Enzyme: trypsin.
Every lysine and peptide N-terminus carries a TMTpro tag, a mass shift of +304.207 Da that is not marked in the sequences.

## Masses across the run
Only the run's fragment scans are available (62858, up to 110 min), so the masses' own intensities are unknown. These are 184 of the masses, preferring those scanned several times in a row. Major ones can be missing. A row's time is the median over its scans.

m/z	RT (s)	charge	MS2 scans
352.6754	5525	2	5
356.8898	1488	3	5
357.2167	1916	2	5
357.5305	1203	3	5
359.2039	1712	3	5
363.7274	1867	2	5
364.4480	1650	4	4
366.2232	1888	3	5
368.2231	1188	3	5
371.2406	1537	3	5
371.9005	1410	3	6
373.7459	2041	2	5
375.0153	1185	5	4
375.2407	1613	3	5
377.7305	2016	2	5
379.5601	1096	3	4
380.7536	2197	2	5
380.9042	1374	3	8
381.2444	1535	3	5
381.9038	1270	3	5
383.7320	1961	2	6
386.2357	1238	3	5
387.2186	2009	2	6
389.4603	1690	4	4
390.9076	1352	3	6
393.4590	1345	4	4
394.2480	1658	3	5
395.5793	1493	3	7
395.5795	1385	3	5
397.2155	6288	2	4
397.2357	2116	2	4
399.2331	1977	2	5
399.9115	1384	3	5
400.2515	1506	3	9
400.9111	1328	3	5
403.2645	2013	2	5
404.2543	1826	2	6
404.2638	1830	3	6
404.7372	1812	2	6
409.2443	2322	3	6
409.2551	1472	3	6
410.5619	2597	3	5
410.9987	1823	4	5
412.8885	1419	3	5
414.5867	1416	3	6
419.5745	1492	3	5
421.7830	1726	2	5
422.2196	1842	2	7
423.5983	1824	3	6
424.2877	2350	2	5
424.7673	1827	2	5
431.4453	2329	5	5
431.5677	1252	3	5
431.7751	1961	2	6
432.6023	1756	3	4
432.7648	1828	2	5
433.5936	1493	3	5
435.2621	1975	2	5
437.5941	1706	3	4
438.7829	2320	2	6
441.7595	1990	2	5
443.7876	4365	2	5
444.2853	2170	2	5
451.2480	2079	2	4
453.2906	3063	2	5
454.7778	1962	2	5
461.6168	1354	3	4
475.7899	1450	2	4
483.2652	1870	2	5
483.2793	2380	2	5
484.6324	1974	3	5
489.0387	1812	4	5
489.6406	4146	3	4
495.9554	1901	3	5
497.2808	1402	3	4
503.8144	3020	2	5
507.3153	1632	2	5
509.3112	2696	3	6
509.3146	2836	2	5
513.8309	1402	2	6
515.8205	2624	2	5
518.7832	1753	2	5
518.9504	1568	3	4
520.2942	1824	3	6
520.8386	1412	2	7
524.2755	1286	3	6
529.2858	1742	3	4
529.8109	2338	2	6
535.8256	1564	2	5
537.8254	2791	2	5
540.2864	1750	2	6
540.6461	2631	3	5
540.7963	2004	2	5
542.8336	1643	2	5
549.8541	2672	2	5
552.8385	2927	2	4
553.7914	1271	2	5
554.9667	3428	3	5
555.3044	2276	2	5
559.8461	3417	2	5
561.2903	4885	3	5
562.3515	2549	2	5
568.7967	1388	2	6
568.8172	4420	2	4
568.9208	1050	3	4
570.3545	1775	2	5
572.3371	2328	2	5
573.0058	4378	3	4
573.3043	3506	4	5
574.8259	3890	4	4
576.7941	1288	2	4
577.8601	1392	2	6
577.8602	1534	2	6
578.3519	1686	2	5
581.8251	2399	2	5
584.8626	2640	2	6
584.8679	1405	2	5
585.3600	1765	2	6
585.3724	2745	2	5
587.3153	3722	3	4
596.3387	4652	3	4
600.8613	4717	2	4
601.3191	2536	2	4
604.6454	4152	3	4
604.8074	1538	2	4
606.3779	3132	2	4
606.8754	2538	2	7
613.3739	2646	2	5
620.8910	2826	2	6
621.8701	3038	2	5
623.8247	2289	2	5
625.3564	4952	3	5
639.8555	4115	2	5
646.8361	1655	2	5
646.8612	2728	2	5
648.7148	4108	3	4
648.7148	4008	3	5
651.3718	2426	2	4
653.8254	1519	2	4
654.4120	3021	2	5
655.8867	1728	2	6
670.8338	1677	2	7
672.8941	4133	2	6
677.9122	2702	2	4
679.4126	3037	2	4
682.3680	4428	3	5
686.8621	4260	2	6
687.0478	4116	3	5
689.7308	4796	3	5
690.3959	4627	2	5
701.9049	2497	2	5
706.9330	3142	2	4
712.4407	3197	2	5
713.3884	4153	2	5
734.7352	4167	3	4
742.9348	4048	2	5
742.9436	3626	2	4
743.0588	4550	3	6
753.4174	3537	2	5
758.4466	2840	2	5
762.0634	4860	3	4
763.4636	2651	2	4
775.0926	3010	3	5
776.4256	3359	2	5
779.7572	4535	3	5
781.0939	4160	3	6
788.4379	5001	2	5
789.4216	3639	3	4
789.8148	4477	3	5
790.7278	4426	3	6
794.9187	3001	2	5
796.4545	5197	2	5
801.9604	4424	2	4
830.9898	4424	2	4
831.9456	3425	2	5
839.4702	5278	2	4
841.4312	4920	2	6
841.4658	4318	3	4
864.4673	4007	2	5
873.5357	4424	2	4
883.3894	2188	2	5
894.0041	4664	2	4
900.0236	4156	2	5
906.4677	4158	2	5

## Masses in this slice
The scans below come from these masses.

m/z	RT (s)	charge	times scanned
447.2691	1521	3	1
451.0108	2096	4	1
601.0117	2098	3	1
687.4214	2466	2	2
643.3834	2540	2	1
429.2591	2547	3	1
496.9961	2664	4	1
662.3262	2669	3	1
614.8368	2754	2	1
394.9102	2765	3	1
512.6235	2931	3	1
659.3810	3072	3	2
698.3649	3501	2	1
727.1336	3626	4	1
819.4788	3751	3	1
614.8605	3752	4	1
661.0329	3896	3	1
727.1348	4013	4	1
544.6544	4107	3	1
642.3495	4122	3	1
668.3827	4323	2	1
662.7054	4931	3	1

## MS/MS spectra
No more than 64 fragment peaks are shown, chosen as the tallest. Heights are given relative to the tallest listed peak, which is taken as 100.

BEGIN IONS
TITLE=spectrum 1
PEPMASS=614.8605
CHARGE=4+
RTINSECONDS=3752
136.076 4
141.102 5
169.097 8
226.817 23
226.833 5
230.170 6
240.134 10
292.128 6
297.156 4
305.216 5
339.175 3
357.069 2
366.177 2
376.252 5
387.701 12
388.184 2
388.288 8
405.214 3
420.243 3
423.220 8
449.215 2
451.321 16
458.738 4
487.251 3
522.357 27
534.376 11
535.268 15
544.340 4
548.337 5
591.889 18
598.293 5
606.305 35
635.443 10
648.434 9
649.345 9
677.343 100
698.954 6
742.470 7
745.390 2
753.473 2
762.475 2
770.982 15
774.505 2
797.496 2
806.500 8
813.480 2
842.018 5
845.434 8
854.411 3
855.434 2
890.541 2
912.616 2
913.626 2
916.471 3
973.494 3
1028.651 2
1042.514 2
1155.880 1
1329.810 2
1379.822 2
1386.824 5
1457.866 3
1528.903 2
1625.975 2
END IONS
Interpreted peaks:
b4	677.343
b3	606.305
y2	522.357
y5++	591.889
y1	451.321
b2	535.268
y9++	770.982
y4++	534.376
y3	635.443
int. AAP	240.134
y6++	648.434
a4	649.345
y10++	806.500
b6	845.434
int. AP	169.097
y8++	742.470
y7++	698.954
cleaved tag	305.216
y11++	842.018
int. AP-CO	141.102
int. DK	548.337
int. PAAG	297.156
b1	420.243
b7	916.471
b8	973.494
int. LDKI	774.505
y9-NH3++	762.475
y12++	890.541
b9-H2O	1042.514
y10-H2O++	797.496
Candidate sequences:
#1 DDAAPAAGSTLDKIAK: secure, 99%

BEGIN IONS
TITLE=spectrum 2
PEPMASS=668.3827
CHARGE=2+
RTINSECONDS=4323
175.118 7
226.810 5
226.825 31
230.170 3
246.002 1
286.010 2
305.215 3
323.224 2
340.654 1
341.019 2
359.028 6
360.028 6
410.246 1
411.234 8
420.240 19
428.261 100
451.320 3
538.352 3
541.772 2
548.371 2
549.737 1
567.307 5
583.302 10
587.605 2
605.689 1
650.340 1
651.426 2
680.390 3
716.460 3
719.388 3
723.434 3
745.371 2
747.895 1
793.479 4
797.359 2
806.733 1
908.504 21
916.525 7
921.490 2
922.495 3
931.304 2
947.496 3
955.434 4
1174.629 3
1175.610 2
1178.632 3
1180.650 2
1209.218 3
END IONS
Interpreted peaks:
y4	428.261
b5	908.504
b1	420.240
y4-NH3	411.234
y8	916.525
y1	175.118
b2	567.307
b4	793.479
b3	680.390
cleaved tag	305.215
Candidate sequences:
#1 N[Deamidated]FIIDPGVR: secure, 99%

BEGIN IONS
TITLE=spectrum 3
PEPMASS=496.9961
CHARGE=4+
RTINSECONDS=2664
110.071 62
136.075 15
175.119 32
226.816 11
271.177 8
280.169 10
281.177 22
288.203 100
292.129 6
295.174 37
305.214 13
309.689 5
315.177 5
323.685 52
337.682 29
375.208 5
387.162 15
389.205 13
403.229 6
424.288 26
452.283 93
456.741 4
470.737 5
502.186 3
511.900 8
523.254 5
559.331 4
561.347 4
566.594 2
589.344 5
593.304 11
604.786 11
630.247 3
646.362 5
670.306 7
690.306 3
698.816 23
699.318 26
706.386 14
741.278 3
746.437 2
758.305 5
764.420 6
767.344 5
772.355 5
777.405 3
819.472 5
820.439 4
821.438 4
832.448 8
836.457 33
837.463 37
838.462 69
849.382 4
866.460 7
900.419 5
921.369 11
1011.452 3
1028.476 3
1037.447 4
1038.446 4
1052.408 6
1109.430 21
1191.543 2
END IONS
Interpreted peaks:
y2	288.203
b1	452.283
imm. H	110.071
b3++	323.685
b2++	295.174
y1	175.119
y5++	337.682
a1	424.288
y11++ isotope	699.318
y11++	698.816
imm. Y	136.075
int. DDR	387.162
cleaved tag	305.214
b4++	389.205
y9++	604.786
y4++	280.169
y12+++	511.900
y2-NH3	271.177
y10++	670.306
int. YQ	292.129
y3	403.229
b3	646.362
y12++	767.344
b2	589.344
y8++	523.254
y7-NH3	900.419
y6-NH3	772.355
b5++	470.737
b11++	849.382
a2	561.347
y4	559.331
y11-NH3++	690.306
b4	777.405
int. DDRD	502.186
y8-NH3	1028.476
b11+++	566.594
y9-NH3	1191.543
Candidate sequences:
#1 FHGMYQQDDRDIR: secure, 99%

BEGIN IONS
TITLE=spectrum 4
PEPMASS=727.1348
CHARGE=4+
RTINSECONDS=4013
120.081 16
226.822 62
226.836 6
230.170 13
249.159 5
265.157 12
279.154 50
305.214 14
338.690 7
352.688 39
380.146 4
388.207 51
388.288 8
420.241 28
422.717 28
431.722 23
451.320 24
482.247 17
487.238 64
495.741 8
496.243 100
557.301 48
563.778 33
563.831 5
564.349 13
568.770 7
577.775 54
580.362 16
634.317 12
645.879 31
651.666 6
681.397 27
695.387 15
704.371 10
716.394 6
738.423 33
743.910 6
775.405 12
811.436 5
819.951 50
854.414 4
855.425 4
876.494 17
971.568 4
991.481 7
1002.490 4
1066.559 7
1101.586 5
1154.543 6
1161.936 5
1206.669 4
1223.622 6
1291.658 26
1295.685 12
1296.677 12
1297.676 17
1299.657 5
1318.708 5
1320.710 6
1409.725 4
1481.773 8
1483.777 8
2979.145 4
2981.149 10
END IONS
Interpreted peaks:
b6++	496.243
b6-H2O++	487.238
b7++	577.775
b4++	388.207
y8++	819.951
b2++	279.154
b2	557.301
b3++	352.688
y7++	738.423
y5++	645.879
b1	420.241
b5-H2O++	422.717
y6++	681.397
y1	451.320
b5++	431.722
y9++	876.494
imm. F	120.081
y2	580.362
y3	695.387
cleaved tag	305.214
y4++	564.349
b8++	634.317
b4	775.405
b3	704.371
b6	991.481
b7-H2O++	568.770
b7	1154.543
y13++	1101.586
y8-NH3++	811.436
int. SEY	380.146
Candidate sequences:
#1 N[Deamidated]HFASEYIYNAYKDEK: secure, 99%

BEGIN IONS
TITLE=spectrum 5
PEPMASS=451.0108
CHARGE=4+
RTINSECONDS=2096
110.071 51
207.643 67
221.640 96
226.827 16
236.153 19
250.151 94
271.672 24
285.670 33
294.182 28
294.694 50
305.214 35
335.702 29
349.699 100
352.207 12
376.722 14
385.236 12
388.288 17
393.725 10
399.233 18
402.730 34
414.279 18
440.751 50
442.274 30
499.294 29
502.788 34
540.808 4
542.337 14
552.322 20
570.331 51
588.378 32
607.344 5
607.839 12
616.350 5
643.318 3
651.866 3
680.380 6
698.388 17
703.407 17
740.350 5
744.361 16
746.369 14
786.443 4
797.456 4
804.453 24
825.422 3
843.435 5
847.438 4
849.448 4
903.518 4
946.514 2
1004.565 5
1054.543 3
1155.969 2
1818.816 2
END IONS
Interpreted peaks:
b4++	349.699
b1++	221.640
b2++	250.151
b3	570.331
imm. H	110.071
y2++	294.694
b6-H2O++	440.751
cleaved tag	305.214
y6++	502.788
y4++	402.730
b3++	285.670
y2	588.378
b1	442.274
b2	499.294
y4	804.453
y7++	552.322
b5++	399.233
a1	414.279
y3	703.407
b4	698.388
a3	542.337
y3++	352.207
y8-NH3++	607.839
y4-H2O++	393.725
y10++	680.380
y8++	616.350
y8-H2O++	607.344
y6	1004.565
b8-H2O++	540.808
y5	903.518
y4-H2O	786.443
b5	797.456
y9++	651.866
Candidate sequences:
#1 HGAQVTVTDHK: secure, 99%

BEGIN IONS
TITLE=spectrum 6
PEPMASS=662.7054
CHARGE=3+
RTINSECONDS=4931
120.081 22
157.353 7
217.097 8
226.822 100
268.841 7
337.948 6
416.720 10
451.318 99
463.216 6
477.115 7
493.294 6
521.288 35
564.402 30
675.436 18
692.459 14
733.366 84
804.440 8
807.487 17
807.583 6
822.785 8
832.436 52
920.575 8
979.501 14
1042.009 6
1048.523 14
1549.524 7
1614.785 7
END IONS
Interpreted peaks:
y1	451.318
b4	733.366
b5	832.436
b2	521.288
y2	564.402
imm. F	120.081
y3-NH3	675.436
y4	807.487
b6	979.501
y3	692.459
b7-H2O	1048.523
y5	920.575
a5	804.440
int. FSLD	463.216
a2	493.294
Candidate sequences:
#1 SEPDVFSLDQLK: secure, 99%

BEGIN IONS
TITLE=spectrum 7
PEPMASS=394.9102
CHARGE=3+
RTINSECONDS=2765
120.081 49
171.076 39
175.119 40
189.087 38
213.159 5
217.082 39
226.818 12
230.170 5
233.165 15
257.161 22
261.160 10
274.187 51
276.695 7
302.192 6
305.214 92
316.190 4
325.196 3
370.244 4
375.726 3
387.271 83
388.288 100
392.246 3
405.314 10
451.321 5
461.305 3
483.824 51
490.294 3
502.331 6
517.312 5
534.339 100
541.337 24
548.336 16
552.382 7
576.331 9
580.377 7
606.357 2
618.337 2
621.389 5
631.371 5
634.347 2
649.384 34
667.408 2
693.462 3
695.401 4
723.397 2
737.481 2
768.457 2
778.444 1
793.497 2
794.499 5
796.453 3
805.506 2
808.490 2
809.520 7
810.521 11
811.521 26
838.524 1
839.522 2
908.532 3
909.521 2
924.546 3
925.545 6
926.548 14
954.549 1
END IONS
Interpreted peaks:
cleaved tag	305.214
y3	387.271
y2	274.187
y1	175.119
y2-NH3	257.161
b4	695.401
y3-NH3	370.244
b5	796.453
y6++	375.726
a5	768.457
a4	667.408
b6	909.521
b5-H2O	778.444
Candidate sequences:
#1 AGYVTIVR: probable, 95%

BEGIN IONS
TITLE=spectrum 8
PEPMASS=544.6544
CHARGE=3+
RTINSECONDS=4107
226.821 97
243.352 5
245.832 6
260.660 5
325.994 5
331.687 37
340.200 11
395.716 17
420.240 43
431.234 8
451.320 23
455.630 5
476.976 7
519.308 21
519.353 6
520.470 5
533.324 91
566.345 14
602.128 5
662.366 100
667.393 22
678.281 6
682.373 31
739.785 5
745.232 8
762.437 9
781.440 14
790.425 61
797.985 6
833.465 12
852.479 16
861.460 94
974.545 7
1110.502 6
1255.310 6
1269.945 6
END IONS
Interpreted peaks:
b1	420.240
b3	682.373
y1	451.320
y3	667.393
b2	519.308
b5	852.479
b4	781.440
y2	566.345
Candidate sequences:
#1 DVYVAITDK: secure, 99%

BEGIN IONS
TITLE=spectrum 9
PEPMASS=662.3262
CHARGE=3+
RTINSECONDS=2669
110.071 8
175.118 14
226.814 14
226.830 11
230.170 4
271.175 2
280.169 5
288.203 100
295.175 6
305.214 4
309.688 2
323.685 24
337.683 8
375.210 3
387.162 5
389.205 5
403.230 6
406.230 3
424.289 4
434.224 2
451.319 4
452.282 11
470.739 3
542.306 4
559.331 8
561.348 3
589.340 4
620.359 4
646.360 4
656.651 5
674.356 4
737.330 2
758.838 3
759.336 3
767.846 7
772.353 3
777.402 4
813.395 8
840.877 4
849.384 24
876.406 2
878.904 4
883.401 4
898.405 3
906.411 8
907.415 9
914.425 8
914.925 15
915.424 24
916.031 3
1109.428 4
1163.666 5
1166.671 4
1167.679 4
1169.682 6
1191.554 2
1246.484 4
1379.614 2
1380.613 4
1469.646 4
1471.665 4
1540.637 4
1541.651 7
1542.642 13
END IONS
Same neutral mass as scan 3, in a different charge state and at about the same time. Recurring here: scan 3's b5++, b11++, y1, y2, y3, y4, y4++ and y5++.
Interpreted peaks:
y2	288.203
b3++	323.685
b11++	849.384
y1	175.118
b1	452.282
imm. H	110.071
y5++	337.683
y4	559.331
y3	403.230
b2++	295.175
int. DDR	387.162
y4++	280.169
prec-NH3+++	656.651
b4++	389.205
b4	777.402
a1	424.289
b11-NH3++	840.877
cleaved tag	305.214
b3	646.360
b2	589.340
y4-NH3	542.306
y5	674.356
b5++	470.739
y6-NH3	772.353
y12-NH3++ isotope	759.336
a2	561.348
y12-NH3++	758.838
y2-NH3	271.175
Candidate sequences:
#1 FHGMYQQDDRDIR: secure, 99%

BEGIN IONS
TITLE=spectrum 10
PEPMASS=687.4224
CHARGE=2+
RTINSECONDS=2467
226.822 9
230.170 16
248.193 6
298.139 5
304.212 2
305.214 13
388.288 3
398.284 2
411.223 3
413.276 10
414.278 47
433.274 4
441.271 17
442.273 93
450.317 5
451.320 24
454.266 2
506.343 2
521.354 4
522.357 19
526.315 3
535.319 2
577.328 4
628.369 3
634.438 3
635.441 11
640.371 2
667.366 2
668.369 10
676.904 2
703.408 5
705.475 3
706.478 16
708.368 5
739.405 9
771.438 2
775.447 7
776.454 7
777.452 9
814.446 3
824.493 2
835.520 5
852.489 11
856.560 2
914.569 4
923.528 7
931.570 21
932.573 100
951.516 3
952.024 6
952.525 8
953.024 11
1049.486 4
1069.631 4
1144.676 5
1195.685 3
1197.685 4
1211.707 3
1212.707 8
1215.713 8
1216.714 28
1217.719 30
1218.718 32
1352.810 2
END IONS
Interpreted peaks:
y6	932.573
b1	442.273
a1	414.278
y1	451.320
y2	522.357
y4	706.478
cleaved tag	305.214
b5	852.489
y3	635.441
b3	668.369
b4	739.405
b6	923.528
y5	835.520
int. PEA	298.139
y6-H2O	914.569
int. PEAL	411.223
a3	640.371
a5	824.493
Candidate sequences:
#1 HPEALAK: secure, 99%
Likely also present: QGSMPEDQKK [z=3] - b3 577.328, b4 708.368, b7 1049.486, y6 1352.810

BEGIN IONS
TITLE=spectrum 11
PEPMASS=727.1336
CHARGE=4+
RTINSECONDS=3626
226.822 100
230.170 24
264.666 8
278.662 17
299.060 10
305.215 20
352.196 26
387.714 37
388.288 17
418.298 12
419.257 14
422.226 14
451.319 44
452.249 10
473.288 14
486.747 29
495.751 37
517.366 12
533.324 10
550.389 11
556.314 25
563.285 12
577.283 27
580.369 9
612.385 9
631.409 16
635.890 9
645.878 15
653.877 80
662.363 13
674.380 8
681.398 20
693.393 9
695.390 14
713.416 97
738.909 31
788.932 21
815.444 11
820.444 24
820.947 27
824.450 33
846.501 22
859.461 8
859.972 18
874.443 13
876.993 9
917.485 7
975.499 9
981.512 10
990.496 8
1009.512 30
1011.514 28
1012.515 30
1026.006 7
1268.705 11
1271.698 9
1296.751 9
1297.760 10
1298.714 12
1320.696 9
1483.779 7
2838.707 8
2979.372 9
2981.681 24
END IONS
The same precursor as scan 4, but 6 min earlier. A modification may sit on another residue here, which would move the fragments between the two sites. Shared peaks include that scan's y1, y3, y5++ and y6++.
Interpreted peaks:
y1	451.319
b4++	387.714
b6++	495.751
y7++	738.909
b6-H2O++	486.747
b7++	577.283
y8++ isotope	820.947
b3++	352.196
b2	556.314
y8++	820.444
cleaved tag	305.215
y6++	681.398
b2++	278.662
y5++	645.878
y3	695.390
b1	419.257
b5-H2O++	422.226
y9++	876.993
b6	990.496
Candidate sequences:
#1 NHFASEYIYN[Deamidated]AYKDEK: secure, 99%

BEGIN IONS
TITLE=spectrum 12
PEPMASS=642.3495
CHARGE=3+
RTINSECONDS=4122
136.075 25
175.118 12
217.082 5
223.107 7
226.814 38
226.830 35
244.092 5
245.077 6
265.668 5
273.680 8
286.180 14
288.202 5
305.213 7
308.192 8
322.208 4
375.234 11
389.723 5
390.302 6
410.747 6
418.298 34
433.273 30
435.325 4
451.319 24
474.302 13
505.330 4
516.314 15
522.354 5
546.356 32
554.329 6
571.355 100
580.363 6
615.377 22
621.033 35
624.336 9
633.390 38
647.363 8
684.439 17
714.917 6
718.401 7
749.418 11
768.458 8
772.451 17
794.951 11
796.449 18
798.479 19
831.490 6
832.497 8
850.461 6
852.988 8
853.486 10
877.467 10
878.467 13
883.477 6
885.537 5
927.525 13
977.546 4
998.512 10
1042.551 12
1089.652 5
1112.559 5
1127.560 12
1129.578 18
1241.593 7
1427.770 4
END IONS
Interpreted peaks:
y5	571.355
b3	633.390
b1	418.298
b2	546.356
imm. Y	136.075
b3-H2O	615.377
y7	798.479
y10	1129.578
b4	796.449
y6	684.439
y5++	286.180
y8	927.525
y4	474.302
y9	1042.551
b7	1127.560
y1	175.118
y3	375.234
b6	998.512
a4	768.458
cleaved tag	305.213
b8	1241.593
int. DE	245.077
a1	390.302
y5-NH3	554.329
b5	883.477
y10-NH3	1112.559
y2	288.202
int. EN	244.092
int. DE-CO	217.082
Candidate sequences:
#1 IQSYSDENLPVSIR: secure, 99%

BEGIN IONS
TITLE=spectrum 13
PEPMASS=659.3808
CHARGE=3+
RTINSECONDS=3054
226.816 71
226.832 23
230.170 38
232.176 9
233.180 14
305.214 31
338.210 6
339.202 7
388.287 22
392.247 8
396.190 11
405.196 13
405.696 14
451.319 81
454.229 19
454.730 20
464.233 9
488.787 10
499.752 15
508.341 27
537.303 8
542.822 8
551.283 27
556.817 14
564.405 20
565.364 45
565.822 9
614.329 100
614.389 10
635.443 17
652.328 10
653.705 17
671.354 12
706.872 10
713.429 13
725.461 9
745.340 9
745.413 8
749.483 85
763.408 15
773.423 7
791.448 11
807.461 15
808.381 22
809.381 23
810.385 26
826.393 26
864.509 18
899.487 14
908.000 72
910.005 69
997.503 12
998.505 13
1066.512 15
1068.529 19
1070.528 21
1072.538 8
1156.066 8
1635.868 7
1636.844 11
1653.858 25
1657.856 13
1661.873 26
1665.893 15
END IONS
Interpreted peaks:
b5++	614.329
y4	749.483
y1	451.319
cleaved tag	305.214
b2	551.283
y2	564.405
y5	864.509
y3	635.443
prec-NH3+++	653.705
b8++	763.408
b4++	556.817
y7++	713.429
b6++	671.354
b7++	706.872
Candidate sequences:
#1 MDKEN[Deamidated]NALK: secure, 99%

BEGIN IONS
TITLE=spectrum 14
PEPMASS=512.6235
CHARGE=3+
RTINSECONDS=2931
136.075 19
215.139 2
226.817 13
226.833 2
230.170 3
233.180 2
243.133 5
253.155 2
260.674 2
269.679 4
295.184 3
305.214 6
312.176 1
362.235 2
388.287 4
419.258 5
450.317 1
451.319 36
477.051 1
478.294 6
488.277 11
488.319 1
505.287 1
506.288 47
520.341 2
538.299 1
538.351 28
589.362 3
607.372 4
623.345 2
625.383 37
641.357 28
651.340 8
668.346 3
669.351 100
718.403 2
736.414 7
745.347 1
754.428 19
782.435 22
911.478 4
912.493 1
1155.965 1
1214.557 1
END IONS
Interpreted peaks:
b4	669.351
b3	506.288
y3	625.383
y1	451.319
a4	641.357
y2	538.351
b5	782.435
imm. Y	136.075
y4	754.428
b3-H2O	488.277
b4-H2O	651.340
y4-H2O	736.414
a3	478.294
cleaved tag	305.214
b2	419.258
int. LE	243.133
y2++	269.679
y3-H2O	607.372
b6	911.478
y2-H2O++	260.674
b1	362.235
int. LE-CO	215.139
y2-H2O	520.341
Candidate sequences:
#1 GGSYLESSK: secure, 99%

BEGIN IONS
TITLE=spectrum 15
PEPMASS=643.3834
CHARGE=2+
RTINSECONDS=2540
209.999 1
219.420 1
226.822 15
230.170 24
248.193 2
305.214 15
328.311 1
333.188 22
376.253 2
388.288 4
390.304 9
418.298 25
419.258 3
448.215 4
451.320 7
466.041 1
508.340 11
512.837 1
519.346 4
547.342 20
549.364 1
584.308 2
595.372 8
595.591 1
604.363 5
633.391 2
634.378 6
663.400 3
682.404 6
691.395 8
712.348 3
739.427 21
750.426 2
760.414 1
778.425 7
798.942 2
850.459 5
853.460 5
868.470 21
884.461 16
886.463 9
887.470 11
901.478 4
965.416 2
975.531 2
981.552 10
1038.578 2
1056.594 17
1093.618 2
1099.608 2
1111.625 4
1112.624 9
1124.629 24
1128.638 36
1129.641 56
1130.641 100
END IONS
Interpreted peaks:
b1	418.298
y5	739.427
y6	868.470
b2	547.342
cleaved tag	305.214
y2	508.340
a1	390.304
y3	595.372
b4	691.395
b5	778.425
y1	451.320
prec-H2O++	634.378
y4	682.404
y6-H2O	850.459
b3	604.363
a2	519.346
a4	663.400
a5	750.426
b5-H2O	760.414
Candidate sequences:
#1 LEGSSGK: secure, 99%

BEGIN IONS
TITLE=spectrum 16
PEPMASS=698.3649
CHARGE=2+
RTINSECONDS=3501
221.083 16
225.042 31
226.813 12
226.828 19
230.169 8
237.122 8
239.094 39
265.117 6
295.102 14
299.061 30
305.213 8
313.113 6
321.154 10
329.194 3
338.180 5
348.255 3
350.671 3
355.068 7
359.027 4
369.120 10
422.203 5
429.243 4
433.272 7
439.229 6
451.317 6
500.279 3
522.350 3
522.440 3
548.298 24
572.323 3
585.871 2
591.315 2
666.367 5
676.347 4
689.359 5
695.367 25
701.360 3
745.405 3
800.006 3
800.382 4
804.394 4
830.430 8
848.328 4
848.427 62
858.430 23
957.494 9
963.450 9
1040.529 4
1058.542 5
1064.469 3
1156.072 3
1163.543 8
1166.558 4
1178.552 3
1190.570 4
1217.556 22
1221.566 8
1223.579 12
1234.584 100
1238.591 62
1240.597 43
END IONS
Interpreted peaks:
y6	848.427
b3	695.367
b2	548.298
b4	858.430
y2-NH3	321.154
b5	957.494
y7	963.450
a4	830.430
cleaved tag	305.213
b1	433.272
y3	439.229
y2	338.180
b6	1058.542
y3-NH3	422.203
prec-H2O++	689.359
b6-H2O	1040.529
y5	701.360
Candidate sequences:
#1 QDFYVTYR: secure, 99%

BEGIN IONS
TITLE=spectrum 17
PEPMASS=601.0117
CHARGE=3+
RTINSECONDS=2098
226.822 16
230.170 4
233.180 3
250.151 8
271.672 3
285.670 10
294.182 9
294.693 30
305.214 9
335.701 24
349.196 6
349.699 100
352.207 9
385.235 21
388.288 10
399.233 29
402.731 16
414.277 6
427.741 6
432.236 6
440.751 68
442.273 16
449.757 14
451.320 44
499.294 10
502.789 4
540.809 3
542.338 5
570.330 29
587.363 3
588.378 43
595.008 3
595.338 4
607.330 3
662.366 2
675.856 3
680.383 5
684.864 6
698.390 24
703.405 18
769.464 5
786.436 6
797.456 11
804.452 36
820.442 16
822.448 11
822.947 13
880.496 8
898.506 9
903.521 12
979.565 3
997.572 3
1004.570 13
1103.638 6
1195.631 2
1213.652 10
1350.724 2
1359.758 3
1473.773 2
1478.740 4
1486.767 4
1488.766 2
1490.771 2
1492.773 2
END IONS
Same neutral mass as scan 5, in a different charge state and at about the same time. Recurring here: that scan's y3, y3++, y4, y4++, y5, y6, y6++ and y10++.
Interpreted peaks:
b4++	349.699
b6-H2O++	440.751
y1	451.320
y2	588.378
y4	804.452
y2++	294.693
b3	570.330
b5++	399.233
b4	698.390
y3	703.405
b1	442.273
y4++	402.731
b6++	449.757
y6	1004.570
y5	903.521
b5	797.456
b9	1213.652
b2	499.294
b3++	285.670
cleaved tag	305.214
b6	898.506
y3++	352.207
b2++	250.151
b6-H2O	880.496
a1	414.277
y4-H2O	786.436
y7	1103.638
y10++	680.383
a5	769.464
a3	542.338
prec-NH3+++	595.338
y6++	502.789
prec-H2O+++	595.008
y10	1359.758
b9++	607.330
b7	997.572
b7-H2O	979.565
b10++	675.856
b8-H2O++	540.809
b9-H2O	1195.631
Candidate sequences:
#1 HGAQVTVTDHK: secure, 99%

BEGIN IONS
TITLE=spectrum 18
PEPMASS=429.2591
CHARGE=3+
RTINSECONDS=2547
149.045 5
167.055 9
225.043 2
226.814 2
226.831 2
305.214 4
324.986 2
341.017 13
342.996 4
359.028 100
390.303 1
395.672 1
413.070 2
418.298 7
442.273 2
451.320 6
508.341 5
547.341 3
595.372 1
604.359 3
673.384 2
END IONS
Same neutral mass as scan 15, at another charge and at about the same time. The peaks in common include that scan's b1, b2, b3, y1, y2 and y3.
Interpreted peaks:
b1	418.298
y1	451.320
y2	508.341
cleaved tag	305.214
b2	547.341
b3	604.359
b4-H2O	673.384
a1	390.303
y3	595.372
Candidate sequences:
#1 LEGSSGK: secure, 99%

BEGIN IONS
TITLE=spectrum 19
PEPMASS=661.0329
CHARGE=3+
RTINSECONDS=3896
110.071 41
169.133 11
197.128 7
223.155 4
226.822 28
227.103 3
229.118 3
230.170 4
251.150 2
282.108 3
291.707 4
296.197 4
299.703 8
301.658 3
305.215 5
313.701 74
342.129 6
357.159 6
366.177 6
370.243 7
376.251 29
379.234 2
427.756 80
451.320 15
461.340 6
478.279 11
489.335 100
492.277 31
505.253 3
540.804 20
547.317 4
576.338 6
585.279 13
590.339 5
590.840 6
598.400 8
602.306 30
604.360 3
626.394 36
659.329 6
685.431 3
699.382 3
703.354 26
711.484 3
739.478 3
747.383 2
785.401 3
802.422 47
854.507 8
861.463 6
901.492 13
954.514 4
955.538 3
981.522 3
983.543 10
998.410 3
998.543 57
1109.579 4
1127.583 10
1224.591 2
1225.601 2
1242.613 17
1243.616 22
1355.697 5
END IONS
Interpreted peaks:
b2	489.335
b5++	427.756
b3++	313.701
y9	998.543
y7	802.422
imm. H	110.071
b3	626.394
b6++	492.277
y5	602.306
b1	376.251
y6	703.354
y11 isotope	1243.616
b7++	540.804
y11	1242.613
y8	901.492
y5-NH3	585.279
int. PV-CO	169.133
y10	1127.583
b6	983.543
b5	854.507
a3	598.400
int. PV	197.128
b4++	370.243
a2	461.340
b8++ isotope	590.840
int. PMQ	357.159
int. HID	366.177
int. DEP	342.129
b8++	590.339
y12	1355.697
cleaved tag	305.215
int. IH-CO	223.155
int. PVV	296.197
y10-H2O	1109.579
b4	739.478
y5++	301.658
int. ID	229.118
y4	505.253
y9-NH3	981.522
int. EP	227.103
y7-NH3	785.401
a4	711.484
y11-H2O isotope	1225.601
int. IH	251.150
y11-H2O	1224.591
Candidate sequences:
#1 AIHIDEPVVTPMQAR: secure, 99%

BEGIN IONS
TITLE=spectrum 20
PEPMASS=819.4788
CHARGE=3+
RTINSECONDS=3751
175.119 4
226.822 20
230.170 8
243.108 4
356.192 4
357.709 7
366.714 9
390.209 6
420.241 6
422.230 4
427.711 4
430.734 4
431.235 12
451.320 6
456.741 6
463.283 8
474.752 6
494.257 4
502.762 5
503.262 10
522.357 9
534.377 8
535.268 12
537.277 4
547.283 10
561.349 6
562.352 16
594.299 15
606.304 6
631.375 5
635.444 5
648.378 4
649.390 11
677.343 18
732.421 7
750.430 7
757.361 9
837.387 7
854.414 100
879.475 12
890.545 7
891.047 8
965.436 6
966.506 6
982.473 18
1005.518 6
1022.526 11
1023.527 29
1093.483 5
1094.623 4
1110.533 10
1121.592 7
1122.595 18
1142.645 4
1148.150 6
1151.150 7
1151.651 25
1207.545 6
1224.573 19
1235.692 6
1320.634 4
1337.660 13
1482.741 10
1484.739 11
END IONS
Same neutral mass as scan 1, in a different charge state and at about the same time. The peaks in common include scan 1's b2, b3, b4, y1, y2, y3, y4++ and y12++.
Interpreted peaks:
b4	677.343
b2	535.268
y2	522.357
y4++	534.377
y12++ isotope	891.047
y12++	890.545
b3	606.304
b1	420.241
y1	451.320
y3	635.444
Candidate sequences:
#1 DDAAPAAGSTLDKIAK: probable, 90%

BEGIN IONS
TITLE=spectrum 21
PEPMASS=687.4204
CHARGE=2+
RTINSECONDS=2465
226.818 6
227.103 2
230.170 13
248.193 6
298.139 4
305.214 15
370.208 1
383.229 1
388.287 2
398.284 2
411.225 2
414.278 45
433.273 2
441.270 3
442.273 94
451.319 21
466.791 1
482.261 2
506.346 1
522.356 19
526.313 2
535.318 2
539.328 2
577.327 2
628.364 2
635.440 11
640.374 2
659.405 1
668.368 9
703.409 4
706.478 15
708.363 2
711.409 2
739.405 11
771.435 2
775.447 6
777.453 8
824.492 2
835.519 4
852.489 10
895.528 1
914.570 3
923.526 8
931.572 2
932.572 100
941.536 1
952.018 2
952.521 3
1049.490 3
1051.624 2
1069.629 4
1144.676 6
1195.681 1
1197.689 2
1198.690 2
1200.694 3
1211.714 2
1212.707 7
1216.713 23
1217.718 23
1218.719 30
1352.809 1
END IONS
Same precursor as scan 10 and at about the same time. Recurring here: that scan's b5, b6, y1, y2, y3, y4, y5 and y6.
Interpreted peaks:
y6	932.572
b1	442.273
a1	414.278
y1	451.319
y2	522.356
cleaved tag	305.214
y4	706.478
y3	635.440
b4	739.405
b5	852.489
b3	668.368
b6	923.526
y5	835.519
int. PEA	298.139
y6-H2O	914.570
a5	824.492
a4	711.409
int. PEAL	411.225
int. PE	227.103
int. PEALA	482.261
a3	640.374
b2	539.328
y6++	466.791
b4++	370.208
a6	895.528
Candidate sequences:
#1 HPEALAK: secure, 98%
Likely also present: QGSMPEDQKK [z=3] - b3 577.327, b4 708.363, b7 1049.490, y6 1352.809

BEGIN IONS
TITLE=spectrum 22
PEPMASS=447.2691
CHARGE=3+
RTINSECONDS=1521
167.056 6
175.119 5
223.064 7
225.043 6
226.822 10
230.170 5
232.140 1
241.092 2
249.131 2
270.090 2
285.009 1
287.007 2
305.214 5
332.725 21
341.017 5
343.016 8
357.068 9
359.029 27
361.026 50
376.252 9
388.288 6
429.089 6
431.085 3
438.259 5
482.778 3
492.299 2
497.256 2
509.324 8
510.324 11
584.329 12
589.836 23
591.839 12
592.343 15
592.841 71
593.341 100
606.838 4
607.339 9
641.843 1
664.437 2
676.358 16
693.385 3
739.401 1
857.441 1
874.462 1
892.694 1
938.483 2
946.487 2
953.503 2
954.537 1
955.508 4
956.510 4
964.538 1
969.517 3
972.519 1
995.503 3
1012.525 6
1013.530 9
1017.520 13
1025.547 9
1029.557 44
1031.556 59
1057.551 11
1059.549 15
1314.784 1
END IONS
Interpreted peaks:
y3++	332.725
b4	676.358
b1	376.252
cleaved tag	305.214
y5-H2O++	438.259
y1	175.119
y6++	482.778
y3	664.437
y2	232.140
Candidate sequences:
#1 AANDKGR: outside chance, 30%

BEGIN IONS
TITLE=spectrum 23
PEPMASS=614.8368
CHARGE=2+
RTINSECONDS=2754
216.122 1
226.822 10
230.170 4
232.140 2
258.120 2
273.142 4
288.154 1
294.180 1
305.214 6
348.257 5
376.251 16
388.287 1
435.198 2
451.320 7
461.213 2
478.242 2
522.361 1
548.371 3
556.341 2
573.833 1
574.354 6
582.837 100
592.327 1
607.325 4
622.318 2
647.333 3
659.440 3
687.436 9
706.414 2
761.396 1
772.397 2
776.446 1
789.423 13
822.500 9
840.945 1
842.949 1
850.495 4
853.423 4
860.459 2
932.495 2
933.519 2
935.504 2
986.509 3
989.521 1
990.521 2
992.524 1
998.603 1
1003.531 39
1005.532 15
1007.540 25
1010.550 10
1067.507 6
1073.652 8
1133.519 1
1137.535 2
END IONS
Interpreted peaks:
prec-CH4SO++	582.837
b1	376.251
y7-CH4SO	789.423
b4	687.436
a5	822.500
cleaved tag	305.214
b3	574.354
a1	348.257
b5	850.495
y7	853.423
a4	659.440
b3-H2O	556.341
y4-CH4SO	478.242
y2	232.140
Candidate sequences:
#1 APTIYM[Oxidation]GR: probable, 90%

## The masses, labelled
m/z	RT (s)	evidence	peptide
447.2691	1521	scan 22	AANDKGR (only a guess)
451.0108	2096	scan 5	HGAQVTVTDHK
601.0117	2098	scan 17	HGAQVTVTDHK
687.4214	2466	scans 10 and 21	HPEALAK
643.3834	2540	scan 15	LEGSSGK
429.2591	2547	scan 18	LEGSSGK
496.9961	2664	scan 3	FHGMYQQDDRDIR
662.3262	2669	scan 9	FHGMYQQDDRDIR
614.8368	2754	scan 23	APTIYM[Oxidation]GR
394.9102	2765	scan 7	AGYVTIVR
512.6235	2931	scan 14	GGSYLESSK
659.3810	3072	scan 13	MDKEN[Deamidated]NALK
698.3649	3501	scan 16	QDFYVTYR
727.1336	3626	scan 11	NHFASEYIYN[Deamidated]AYKDEK
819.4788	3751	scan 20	DDAAPAAGSTLDKIAK
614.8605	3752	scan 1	DDAAPAAGSTLDKIAK
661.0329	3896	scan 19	AIHIDEPVVTPMQAR
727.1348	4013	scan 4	N[Deamidated]HFASEYIYNAYKDEK
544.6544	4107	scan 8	DVYVAITDK
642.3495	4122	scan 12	IQSYSDENLPVSIR
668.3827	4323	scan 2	N[Deamidated]FIIDPGVR
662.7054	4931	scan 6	SEPDVFSLDQLK